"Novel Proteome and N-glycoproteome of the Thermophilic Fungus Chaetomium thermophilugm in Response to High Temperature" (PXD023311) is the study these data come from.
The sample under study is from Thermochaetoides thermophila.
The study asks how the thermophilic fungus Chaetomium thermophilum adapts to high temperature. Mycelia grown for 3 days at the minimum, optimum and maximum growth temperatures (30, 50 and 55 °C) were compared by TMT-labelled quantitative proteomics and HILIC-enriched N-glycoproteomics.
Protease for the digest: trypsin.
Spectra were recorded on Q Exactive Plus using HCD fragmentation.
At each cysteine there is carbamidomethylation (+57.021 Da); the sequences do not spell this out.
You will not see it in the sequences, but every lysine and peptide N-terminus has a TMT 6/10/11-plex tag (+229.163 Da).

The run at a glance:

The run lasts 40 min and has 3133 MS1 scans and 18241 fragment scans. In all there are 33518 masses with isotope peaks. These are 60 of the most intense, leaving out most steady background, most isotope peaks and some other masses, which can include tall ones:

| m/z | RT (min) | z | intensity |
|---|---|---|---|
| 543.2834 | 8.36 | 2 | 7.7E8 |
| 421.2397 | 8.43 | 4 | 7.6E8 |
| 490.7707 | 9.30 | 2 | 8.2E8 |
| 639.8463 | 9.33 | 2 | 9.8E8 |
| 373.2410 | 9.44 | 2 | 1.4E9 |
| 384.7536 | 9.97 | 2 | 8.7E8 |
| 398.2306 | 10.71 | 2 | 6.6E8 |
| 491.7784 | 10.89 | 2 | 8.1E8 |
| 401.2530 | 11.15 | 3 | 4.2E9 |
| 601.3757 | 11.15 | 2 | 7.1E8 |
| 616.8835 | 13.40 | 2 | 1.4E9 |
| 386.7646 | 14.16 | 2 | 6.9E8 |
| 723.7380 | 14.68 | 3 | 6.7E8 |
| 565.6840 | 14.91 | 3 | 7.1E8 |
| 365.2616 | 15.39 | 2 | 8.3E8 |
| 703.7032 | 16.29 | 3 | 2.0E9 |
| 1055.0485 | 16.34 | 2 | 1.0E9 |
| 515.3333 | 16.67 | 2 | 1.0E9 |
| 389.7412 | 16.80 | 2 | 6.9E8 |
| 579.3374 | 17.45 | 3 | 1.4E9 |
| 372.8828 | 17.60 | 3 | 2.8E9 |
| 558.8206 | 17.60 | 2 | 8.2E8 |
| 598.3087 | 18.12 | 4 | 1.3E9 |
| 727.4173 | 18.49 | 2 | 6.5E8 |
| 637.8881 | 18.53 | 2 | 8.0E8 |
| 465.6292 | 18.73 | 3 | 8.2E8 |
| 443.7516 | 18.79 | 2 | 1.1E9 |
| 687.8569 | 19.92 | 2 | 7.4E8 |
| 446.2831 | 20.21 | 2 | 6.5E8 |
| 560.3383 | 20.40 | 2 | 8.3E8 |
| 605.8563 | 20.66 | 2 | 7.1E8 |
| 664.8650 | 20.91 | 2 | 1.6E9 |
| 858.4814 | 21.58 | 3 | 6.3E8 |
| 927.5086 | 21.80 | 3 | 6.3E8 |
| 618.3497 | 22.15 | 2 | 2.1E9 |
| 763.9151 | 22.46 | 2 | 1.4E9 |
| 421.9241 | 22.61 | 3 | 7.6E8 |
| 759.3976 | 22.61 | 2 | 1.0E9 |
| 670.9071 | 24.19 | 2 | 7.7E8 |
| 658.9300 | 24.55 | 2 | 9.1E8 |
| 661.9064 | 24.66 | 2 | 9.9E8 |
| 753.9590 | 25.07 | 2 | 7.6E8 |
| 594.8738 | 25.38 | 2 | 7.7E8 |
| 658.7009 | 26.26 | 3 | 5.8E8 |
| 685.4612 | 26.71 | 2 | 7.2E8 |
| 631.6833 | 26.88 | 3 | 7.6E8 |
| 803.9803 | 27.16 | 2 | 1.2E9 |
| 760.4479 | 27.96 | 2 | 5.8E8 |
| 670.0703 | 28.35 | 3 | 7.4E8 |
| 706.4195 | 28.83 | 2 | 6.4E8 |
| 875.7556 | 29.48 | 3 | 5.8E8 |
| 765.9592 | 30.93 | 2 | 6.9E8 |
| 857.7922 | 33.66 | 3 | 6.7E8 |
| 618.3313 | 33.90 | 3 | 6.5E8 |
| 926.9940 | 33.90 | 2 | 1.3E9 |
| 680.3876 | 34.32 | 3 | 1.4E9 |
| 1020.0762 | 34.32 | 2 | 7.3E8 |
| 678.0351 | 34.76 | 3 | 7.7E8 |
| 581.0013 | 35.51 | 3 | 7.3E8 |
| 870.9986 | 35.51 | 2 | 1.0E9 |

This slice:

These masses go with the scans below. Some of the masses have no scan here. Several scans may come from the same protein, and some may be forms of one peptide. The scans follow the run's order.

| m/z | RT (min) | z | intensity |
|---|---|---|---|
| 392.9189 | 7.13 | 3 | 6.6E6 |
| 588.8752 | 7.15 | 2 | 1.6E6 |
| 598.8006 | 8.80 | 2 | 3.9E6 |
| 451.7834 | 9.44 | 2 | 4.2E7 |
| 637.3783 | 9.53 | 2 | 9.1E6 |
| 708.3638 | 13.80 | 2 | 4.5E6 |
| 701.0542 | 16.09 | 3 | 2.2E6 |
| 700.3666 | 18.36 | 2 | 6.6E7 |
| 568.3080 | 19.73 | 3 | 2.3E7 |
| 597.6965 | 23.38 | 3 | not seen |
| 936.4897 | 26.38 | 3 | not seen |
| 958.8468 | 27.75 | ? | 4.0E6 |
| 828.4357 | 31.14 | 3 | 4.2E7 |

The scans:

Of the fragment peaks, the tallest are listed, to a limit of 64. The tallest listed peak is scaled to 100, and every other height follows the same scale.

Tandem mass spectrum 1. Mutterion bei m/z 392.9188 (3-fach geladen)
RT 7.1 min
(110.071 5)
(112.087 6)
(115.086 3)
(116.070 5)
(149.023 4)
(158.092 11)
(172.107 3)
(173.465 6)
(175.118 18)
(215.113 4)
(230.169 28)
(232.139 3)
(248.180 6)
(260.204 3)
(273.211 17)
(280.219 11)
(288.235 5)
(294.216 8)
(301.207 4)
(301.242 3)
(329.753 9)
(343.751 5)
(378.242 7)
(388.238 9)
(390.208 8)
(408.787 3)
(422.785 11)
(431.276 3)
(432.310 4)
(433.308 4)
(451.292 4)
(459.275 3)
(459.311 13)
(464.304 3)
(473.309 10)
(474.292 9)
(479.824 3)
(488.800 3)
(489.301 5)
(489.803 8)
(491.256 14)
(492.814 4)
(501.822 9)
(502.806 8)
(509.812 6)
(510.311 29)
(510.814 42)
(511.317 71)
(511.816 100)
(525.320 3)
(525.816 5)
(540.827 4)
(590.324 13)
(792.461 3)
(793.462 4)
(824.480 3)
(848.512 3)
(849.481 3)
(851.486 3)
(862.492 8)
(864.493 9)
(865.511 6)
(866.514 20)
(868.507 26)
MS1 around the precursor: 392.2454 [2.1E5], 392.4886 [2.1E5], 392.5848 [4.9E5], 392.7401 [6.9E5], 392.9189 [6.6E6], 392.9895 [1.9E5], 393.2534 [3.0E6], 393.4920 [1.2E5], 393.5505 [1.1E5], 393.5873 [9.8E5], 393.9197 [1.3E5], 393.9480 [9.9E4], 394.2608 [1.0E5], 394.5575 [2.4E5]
Potential peptides:
  KVTGTGR [99%]
Peak identities: 112.09 R-NH3 immonium; 158.09 y1-NH3; 175.12 y1; 215.11 y2-NH3; 230.17 intact tag; 232.14 y2; 294.22 b1^2; 343.75 b2^2; 390.21 y4; 422.79 b4^2; 464.30 b5-H2O^2; 473.31 b5^2; 491.26 y5; 492.81 b6-H2O^2; 501.82 b6^2; 590.32 y6

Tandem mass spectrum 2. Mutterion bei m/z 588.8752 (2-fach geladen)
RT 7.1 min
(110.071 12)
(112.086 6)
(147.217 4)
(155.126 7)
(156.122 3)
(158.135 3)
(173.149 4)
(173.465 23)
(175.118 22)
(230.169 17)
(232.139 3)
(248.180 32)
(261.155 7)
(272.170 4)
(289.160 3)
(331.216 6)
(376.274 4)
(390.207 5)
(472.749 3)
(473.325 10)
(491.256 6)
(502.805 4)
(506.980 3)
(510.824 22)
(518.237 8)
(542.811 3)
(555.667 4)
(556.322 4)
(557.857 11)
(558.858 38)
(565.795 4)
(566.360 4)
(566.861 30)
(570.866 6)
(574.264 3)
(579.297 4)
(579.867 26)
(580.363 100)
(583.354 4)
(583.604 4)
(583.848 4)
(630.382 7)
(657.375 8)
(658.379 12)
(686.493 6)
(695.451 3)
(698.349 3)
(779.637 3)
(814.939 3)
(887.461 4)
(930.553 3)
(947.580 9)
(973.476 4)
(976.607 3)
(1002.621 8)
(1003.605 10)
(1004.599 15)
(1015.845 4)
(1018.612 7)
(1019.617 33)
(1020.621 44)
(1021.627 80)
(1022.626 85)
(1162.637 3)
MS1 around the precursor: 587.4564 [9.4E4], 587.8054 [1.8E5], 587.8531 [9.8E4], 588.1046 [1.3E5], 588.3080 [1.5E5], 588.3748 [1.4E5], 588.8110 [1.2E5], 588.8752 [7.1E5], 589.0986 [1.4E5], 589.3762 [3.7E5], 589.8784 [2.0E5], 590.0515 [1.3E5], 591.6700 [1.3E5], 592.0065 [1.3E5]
Same neutral mass as scan 1, at another charge and at about the same time. Recurring here: that scan's y1, y2, y4 and y5.
Potential peptides:
  KVTGTGR [85%]
  another sequence or form [15%]
Peak identities: 112.09 R-NH3 immonium; 175.12 y1; 230.17 intact tag; 232.14 y2; 390.21 y4; 491.26 y5; 579.87 precursor-H2O^2; 580.36 precursor-NH3^2; 686.49 b2; 1002.62 b6

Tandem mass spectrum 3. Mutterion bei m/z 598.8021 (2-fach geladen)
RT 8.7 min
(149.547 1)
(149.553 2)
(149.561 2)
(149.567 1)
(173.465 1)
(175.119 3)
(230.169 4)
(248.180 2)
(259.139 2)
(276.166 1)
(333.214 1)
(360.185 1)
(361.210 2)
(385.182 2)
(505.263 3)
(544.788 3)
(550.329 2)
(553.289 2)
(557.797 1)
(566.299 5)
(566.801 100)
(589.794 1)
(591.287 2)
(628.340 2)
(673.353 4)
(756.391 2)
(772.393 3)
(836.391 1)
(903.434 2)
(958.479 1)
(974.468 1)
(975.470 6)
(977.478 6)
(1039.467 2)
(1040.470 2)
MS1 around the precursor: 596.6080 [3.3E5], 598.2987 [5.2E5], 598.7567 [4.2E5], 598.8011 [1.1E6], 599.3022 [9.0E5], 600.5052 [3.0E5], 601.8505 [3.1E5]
Potential peptides:
  MGSPAM(+15.99)TTR [90%]
Peak identities: 175.12 y1; 230.17 intact tag; 259.14 y2-NH3; 276.17 y2; 333.21 a1; 360.19 y3-NH3; 361.21 b1; 505.26 b3; 566.80 precursor-CH4SO^2; 589.79 precursor-H2O^2; 628.34 y6-CH4SO; 673.35 b5; 756.39 b6-CH4SO; 772.39 y8-CH4SO; 836.39 y8; 958.48 b8-CH4SO

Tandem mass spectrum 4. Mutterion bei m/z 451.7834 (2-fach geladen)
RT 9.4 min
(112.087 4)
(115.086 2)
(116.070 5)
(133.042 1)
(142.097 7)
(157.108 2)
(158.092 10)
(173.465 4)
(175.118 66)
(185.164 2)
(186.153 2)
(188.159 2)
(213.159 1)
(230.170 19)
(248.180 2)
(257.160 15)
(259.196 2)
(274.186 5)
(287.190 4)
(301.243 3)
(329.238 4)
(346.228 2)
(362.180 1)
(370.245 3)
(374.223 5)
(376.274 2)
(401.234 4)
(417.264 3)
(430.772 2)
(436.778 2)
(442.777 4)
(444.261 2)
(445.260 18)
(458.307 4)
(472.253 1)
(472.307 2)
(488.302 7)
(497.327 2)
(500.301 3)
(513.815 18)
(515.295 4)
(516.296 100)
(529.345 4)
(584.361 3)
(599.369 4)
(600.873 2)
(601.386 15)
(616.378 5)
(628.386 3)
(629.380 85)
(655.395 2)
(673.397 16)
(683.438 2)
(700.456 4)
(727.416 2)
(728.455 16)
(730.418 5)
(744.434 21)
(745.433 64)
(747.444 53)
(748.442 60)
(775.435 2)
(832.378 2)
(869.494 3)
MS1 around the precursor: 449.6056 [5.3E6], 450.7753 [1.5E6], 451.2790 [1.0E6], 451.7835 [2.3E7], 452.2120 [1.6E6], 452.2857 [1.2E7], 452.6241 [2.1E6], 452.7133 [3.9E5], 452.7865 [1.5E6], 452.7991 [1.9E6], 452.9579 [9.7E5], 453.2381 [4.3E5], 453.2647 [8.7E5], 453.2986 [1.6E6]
Potential peptides:
  GSAAIVR [99%]
Peak identities: 112.09 R-NH3 immonium; 157.11 y1-H2O; 158.09 y1-NH3; 175.12 y1; 185.16 internal-IV-CO; 213.16 internal-IV; 230.17 intact tag; 257.16 y2-NH3; 259.20 a1; 274.19 y2; 287.19 b1; 346.23 a2; 370.25 y3-NH3; 374.22 b2; 417.26 a3; 442.78 precursor-H2O^2; 445.26 b3; 458.31 y4; 488.30 a4; 516.30 b4; 529.35 y5; 601.39 a5; 616.38 y6; 629.38 b5; 700.46 a6; 728.46 b6

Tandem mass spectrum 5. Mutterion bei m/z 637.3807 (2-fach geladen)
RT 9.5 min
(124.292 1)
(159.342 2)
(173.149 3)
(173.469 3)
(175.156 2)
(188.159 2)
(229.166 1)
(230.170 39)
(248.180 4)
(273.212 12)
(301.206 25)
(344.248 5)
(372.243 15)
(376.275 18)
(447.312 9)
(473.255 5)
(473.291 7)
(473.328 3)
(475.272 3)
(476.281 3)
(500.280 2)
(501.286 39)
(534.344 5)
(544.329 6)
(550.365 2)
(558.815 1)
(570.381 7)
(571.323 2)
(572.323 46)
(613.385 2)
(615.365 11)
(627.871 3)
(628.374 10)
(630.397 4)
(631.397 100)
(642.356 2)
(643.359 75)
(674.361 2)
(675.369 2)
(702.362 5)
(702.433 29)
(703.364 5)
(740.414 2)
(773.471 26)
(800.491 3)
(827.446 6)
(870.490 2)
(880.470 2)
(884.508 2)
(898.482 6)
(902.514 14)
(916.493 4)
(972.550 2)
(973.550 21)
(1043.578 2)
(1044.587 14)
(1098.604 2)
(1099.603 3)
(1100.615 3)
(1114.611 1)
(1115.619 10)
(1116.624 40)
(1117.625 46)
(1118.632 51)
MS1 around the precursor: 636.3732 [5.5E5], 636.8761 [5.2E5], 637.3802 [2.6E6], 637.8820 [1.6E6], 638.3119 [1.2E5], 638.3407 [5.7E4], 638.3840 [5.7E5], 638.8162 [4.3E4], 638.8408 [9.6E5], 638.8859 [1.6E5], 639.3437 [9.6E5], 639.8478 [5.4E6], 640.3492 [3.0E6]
Potential peptides:
  AAEAAPSAK [99%]
Peak identities: 230.17 intact tag; 273.21 a1; 301.21 b1; 344.25 a2; 372.24 b2; 376.28 y1; 447.31 y2; 473.29 a3; 501.29 b3; 534.34 y3; 544.33 a4; 572.32 b4; 613.39 y4-H2O; 615.37 a5; 628.37 precursor-H2O^2; 631.40 y4; 643.36 b5; 702.43 y5; 740.41 b6; 773.47 y6; 827.45 b7; 870.49 a8; 880.47 b8-H2O; 884.51 y7-H2O; 898.48 b8; 902.51 y7; 973.55 y8

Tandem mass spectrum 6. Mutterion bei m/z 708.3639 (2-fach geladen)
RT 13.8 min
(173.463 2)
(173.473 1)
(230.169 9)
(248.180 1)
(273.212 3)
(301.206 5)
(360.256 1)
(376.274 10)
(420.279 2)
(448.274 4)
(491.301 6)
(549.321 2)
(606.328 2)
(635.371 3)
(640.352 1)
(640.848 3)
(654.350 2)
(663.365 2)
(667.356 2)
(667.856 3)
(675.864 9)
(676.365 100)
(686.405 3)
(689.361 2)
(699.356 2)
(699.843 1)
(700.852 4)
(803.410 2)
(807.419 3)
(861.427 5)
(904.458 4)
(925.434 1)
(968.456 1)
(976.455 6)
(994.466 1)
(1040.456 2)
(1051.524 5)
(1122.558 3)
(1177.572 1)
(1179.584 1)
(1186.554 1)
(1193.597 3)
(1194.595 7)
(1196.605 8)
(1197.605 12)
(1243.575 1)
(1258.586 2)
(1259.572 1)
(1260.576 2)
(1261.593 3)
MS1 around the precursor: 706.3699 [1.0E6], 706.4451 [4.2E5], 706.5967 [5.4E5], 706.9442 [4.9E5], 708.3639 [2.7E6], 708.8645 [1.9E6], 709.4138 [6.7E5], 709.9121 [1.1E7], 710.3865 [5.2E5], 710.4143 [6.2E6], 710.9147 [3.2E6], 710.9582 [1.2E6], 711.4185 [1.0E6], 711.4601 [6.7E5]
Potential peptides:
  AFTNM(+15.99)DDK [99%]
Peak identities: 230.17 intact tag; 273.21 a1; 301.21 b1; 376.27 y1; 420.28 a2; 448.27 b2; 491.30 y2; 549.32 b3; 606.33 y3; 635.37 a4; 663.37 b4; 676.37 precursor-CH4SO^2; 689.36 y4-CH4SO; 699.36 precursor-H2O^2; 699.84 precursor-NH3^2; 803.41 y5-CH4SO; 861.43 b6-CH4SO; 904.46 y6-CH4SO; 925.43 b6; 968.46 y6; 976.46 b7-CH4SO; 1040.46 b7; 1051.52 y7-CH4SO

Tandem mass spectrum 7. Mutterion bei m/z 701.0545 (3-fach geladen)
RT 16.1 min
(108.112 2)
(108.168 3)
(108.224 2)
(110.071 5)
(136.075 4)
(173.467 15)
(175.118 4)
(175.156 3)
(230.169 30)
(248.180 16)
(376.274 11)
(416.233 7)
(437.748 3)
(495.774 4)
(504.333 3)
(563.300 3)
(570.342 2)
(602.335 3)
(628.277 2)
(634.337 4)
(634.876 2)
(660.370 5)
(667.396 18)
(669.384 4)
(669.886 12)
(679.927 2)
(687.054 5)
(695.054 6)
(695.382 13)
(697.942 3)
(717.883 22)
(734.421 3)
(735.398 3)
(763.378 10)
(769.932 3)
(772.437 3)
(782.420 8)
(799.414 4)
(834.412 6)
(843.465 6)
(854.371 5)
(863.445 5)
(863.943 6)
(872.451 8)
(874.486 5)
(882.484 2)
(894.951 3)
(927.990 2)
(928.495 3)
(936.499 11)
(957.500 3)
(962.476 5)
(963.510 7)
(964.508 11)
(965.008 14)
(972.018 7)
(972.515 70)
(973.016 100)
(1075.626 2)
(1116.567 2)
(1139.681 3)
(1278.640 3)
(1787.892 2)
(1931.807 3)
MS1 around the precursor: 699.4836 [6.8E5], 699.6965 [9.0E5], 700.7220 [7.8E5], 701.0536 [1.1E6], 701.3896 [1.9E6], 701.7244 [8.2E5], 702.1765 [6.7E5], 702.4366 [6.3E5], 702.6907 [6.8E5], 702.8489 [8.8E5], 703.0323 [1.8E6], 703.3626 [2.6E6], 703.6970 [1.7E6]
Potential peptides:
  GEFAEAQKDYQK [99%]
Peak identities: 136.08 Y immonium; 230.17 intact tag; 376.27 y1; 416.23 b2; 504.33 y2; 563.30 b3; 570.34 y5^2; 634.34 b4; 660.37 b8^2; 667.40 y3; 669.89 y7^2; 695.05 precursor-H2O^3; 695.38 precursor-NH3^3; 717.88 b9^2; 763.38 b5; 769.93 y9^2; 782.42 y4; 799.41 b10^2; 834.41 b6; 843.47 y10^2; 863.45 b11^2; 863.94 b11^2+i; 962.48 b7; 1139.68 y5

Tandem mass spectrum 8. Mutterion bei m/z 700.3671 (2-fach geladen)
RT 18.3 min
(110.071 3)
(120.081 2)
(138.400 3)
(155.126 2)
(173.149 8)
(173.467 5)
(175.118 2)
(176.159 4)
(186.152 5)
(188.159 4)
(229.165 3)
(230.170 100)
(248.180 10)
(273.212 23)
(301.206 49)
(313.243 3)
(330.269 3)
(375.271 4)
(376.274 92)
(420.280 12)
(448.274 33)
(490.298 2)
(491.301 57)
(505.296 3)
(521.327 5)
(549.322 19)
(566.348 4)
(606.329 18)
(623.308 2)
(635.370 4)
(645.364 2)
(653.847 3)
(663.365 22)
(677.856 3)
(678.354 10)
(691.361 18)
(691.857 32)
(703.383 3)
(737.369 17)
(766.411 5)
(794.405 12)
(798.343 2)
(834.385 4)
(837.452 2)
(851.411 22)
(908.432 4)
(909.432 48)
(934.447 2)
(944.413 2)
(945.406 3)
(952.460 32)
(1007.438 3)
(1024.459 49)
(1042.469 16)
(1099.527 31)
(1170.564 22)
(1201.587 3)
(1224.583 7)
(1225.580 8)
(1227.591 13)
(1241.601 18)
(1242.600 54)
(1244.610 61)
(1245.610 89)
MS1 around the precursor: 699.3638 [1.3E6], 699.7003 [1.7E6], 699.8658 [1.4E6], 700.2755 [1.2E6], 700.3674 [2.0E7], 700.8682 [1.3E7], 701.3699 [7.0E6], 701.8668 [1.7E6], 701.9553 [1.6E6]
Against scan 6, this peptide measures about 15.99 Da lighter. Shared peaks include scan 6's b1, b2, b3, b4, y1, y2 and y3. Moved by the same mass: scan 6's b6 to 909.43, b7 to 1024.46, y6 to 952.46.
Potential peptides:
  AFTNMDDK [99%]
Peak identities: 120.08 F immonium; 230.17 intact tag; 273.21 a1; 301.21 b1; 376.27 y1; 420.28 a2; 448.27 b2; 491.30 y2; 521.33 a3; 549.32 b3; 606.33 y3; 635.37 a4; 663.37 b4; 691.36 precursor-H2O^2; 691.86 precursor-NH3^2; 737.37 y4; 766.41 a5; 794.41 b5; 834.39 y5-NH3; 851.41 y5; 909.43 b6; 934.45 y6-H2O; 952.46 y6; 1007.44 b7-NH3; 1024.46 b7; 1099.53 y7

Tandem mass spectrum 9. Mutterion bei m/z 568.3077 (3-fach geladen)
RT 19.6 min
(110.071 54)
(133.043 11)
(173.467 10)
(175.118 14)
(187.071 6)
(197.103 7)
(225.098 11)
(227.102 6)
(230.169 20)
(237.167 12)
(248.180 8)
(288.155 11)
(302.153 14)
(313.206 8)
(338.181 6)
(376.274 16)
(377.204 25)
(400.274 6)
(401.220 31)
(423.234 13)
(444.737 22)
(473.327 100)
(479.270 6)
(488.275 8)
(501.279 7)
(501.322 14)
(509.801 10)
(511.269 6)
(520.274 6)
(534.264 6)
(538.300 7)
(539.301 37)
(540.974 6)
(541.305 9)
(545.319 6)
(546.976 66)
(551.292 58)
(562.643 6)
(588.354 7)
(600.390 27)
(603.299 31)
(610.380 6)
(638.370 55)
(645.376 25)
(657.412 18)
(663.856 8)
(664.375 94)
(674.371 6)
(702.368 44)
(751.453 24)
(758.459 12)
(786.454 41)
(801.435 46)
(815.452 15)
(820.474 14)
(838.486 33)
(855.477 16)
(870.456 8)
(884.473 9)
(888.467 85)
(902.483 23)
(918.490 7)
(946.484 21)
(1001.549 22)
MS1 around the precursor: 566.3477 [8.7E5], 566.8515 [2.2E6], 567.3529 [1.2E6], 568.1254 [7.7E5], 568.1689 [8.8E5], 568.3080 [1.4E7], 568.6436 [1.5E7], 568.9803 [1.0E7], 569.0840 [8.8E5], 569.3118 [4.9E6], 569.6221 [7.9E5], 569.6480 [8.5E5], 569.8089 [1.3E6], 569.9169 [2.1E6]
Potential peptides:
  M(+15.99)PEVISHLQTFR [99%]
Peak identities: 110.07 H immonium; 175.12 y1; 197.10 internal-SH-CO; 225.10 internal-SH; 227.10 internal-PE; 230.17 intact tag; 338.18 internal-ISH; 377.20 b1; 401.22 y6^2; 423.23 y3; 444.74 y7^2; 501.28 y8^2; 511.27 b7-H2O^2; 520.27 b7^2; 534.26 y4-NH3; 539.30 b3-CH4SO; 546.98 precursor-CH4SO^3; 551.29 y4; 603.30 b3; 638.37 b4-CH4SO; 663.86 y11^2; 664.38 y5; 674.37 a4; 702.37 b4; 751.45 b5-CH4SO; 801.44 y6; 815.45 b5; 838.49 b6-CH4SO; 870.46 y7-H2O; 884.47 b6-H2O; 888.47 y7; 902.48 b6; 1001.55 y8
Likely interfering peptide: AVTVGECLGDPK, 3+, precursor 568.65. Ions: 376.27 y1; 400.27 b2; 473.33 y2; 501.32 b3; 588.35 y3; 600.39 b4; 645.38 y4; 657.41 b5; 758.46 y5; 786.45 b6; 918.49 y6; 946.48 b7

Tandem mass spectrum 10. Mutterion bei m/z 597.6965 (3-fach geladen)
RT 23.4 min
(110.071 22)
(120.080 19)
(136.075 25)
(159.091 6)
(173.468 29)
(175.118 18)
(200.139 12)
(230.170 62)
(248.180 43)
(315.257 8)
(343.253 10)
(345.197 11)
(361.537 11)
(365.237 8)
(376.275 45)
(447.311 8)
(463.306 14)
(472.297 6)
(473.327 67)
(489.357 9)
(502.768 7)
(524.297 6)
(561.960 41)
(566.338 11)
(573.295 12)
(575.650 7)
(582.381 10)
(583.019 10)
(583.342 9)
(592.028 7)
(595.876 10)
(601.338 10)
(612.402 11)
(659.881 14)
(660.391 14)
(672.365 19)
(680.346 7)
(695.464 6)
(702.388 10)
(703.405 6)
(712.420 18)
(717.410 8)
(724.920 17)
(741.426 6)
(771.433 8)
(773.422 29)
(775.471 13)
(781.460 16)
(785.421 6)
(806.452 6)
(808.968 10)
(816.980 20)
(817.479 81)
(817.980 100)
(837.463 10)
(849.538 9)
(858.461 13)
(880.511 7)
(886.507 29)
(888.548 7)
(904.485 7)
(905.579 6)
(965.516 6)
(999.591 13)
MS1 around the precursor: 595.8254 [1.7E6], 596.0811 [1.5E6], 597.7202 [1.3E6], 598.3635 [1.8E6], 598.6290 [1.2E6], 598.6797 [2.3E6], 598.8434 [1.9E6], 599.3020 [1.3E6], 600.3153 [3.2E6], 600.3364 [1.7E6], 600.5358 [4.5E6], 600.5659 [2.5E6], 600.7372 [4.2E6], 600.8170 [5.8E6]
Potential peptides:
  LEETALLYRPK [99%]
Peak identities: 136.08 Y immonium; 230.17 intact tag; 315.26 a1; 343.25 b1; 376.28 y1; 472.30 b2; 473.33 y2; 595.88 y8^2; 601.34 b3; 612.40 y3-NH3; 659.88 b9^2; 660.39 y9^2; 702.39 b4; 724.92 y10^2; 773.42 b5; 775.47 y4-NH3; 886.51 b6; 888.55 y5-NH3; 905.58 y5; 999.59 b7

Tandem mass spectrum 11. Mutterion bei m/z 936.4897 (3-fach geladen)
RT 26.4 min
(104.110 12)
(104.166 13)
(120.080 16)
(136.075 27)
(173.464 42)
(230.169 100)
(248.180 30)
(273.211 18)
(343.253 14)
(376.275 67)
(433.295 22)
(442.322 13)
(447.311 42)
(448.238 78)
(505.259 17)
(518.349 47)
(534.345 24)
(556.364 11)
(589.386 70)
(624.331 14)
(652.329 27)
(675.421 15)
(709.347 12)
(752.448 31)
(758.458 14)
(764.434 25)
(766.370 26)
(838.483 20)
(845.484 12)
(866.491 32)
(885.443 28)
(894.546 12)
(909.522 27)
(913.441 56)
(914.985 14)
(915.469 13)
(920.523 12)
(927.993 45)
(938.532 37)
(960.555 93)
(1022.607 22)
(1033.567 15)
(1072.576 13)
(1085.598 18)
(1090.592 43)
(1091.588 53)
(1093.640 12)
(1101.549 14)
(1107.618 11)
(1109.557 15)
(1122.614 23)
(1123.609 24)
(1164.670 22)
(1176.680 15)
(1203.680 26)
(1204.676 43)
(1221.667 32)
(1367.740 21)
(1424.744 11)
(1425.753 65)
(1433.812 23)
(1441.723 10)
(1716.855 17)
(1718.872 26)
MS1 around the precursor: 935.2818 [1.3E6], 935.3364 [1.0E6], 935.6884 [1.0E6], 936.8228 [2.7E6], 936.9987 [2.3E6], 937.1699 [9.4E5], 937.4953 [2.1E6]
Potential peptides:
  IVNTTSTSGIYGN(+0.98)FGQANYAAAK [75%]
  another sequence or form [25%]
Peak identities: 120.08 F immonium; 136.08 Y immonium; 230.17 intact tag; 343.25 b1; 376.28 y1; 442.32 b2; 447.31 y2; 518.35 y3; 556.36 b3; 589.39 y4; 752.45 y5; 758.46 b5; 845.48 b6; 866.49 y6; 1033.57 b8; 1072.58 b9-H2O; 1090.59 b9; 1091.59 b9+i; 1122.61 y9; 1123.61 y9+i; 1203.68 b10; 1441.72 y12

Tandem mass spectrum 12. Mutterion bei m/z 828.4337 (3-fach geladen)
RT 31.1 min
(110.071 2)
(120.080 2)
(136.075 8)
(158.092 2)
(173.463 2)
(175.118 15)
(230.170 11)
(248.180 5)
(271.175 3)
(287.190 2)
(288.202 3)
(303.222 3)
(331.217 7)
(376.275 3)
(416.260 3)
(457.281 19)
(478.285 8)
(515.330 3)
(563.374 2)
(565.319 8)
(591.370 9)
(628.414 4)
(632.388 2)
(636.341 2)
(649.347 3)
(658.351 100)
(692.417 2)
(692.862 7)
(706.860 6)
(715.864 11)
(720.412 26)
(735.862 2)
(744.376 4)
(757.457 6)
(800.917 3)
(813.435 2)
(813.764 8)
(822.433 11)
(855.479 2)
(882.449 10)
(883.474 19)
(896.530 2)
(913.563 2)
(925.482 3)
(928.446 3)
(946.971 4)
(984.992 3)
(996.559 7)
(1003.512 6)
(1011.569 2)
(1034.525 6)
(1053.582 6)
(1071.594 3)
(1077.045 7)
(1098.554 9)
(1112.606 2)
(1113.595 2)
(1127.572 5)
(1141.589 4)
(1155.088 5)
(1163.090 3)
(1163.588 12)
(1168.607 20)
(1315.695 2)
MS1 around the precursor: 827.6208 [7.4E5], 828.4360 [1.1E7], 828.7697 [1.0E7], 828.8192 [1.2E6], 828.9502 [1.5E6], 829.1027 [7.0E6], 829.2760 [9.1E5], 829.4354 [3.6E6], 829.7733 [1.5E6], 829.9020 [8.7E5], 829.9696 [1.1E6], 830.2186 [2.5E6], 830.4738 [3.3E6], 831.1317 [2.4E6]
Potential peptides:
  TFLEYLGN(+0.98)GETDREIVQLR [99%]
Peak identities: 120.08 F immonium; 136.08 Y immonium; 158.09 y1-NH3; 175.12 y1; 230.17 intact tag; 271.18 y2-NH3; 288.20 y2; 303.22 a1; 331.22 b1; 416.26 y3; 457.28 y7^2; 478.29 b2; 515.33 y4; 563.37 a3; 565.32 y9^2; 591.37 b3; 628.41 y5; 649.35 y11-H2O^2; 658.35 y11^2; 692.42 a4; 706.86 y12-H2O^2; 715.86 y12^2; 720.41 b4; 735.86 y13-NH3^2; 744.38 y13^2; 757.46 y6; 800.92 y14^2; 822.43 precursor-H2O^3; 855.48 a5; 882.45 y15^2; 883.47 b5; 896.53 y7-NH3; 913.56 y7; 928.45 b14^2; 946.97 y16^2; 984.99 b15^2; 996.56 b6; 1003.51 y17^2; 1034.53 b16^2; 1053.58 b7; 1077.05 y18^2; 1098.55 b17^2; 1112.61 y9-NH3; 1155.09 b18^2; 1168.61 b8; 1315.70 y11

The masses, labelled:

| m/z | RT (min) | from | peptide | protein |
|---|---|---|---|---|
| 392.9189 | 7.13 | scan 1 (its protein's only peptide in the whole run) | KVTGTGR | Ribosomal protein L37 (G0S101) (rests on one peptide) |
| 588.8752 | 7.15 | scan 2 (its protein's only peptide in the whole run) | KVTGTGR | Ribosomal protein L37 (G0S101) (rests on one peptide) |
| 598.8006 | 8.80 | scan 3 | MGSPAM(+15.99)TTR | Serine hydroxymethyltransferase (G0S9T2) |
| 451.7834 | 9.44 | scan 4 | GSAAIVR | Peroxisomal hydratase-dehydrogenase-epimerase (G0S3V4) |
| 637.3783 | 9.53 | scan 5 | AAEAAPSAK | Mitochondrial import receptor subunit-like protein (G0SE88) |
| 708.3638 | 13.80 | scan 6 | AFTNM(+15.99)DDK | Peroxisomal hydratase-dehydrogenase-epimerase (G0S3V4) |
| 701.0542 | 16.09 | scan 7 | GEFAEAQKDYQK | Mitochondrial import receptor subunit-like protein (G0SE88) |
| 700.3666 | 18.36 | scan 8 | AFTNMDDK | Peroxisomal hydratase-dehydrogenase-epimerase (G0S3V4) |
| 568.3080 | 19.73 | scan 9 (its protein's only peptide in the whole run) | M(+15.99)PEVISHLQTFR | Arp2/3 complex 34 kDa subunit (G0RZM0) (rests on one peptide) |
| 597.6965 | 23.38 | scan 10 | LEETALLYRPK | Serine hydroxymethyltransferase (G0S9T2) |
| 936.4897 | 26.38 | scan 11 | IVNTTSTSGIYGN(+0.98)FGQANYAAAK (uncertain) | Peroxisomal hydratase-dehydrogenase-epimerase (G0S3V4), if the peptide is right |
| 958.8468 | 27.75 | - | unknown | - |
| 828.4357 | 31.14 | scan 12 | TFLEYLGN(+0.98)GETDREIVQLR | Serine hydroxymethyltransferase (G0S9T2) |

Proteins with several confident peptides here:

- Scans 3, 10 and 12: 3 peptides of Serine hydroxymethyltransferase (CTHT_0047070, G0S9T2, Chaetomium thermophilum). These scans cover residues 218-228, 441-449 and 495-513 of its 532 residues.
- Scans 4, 6 and 8: 2 peptides of Peroxisomal hydratase-dehydrogenase-epimerase (CTHT_0039010, G0S3V4, Chaetomium thermophilum). These scans cover residues 400-407 and 721-727 of its 892 residues. Scan 11 may belong here too.
- Scans 5 and 7: 2 peptides of Mitochondrial import receptor subunit-like protein (CTHT_0062880, G0SE88, Chaetomium thermophilum). These scans cover residues 93-101 and 417-428 of its 617 residues.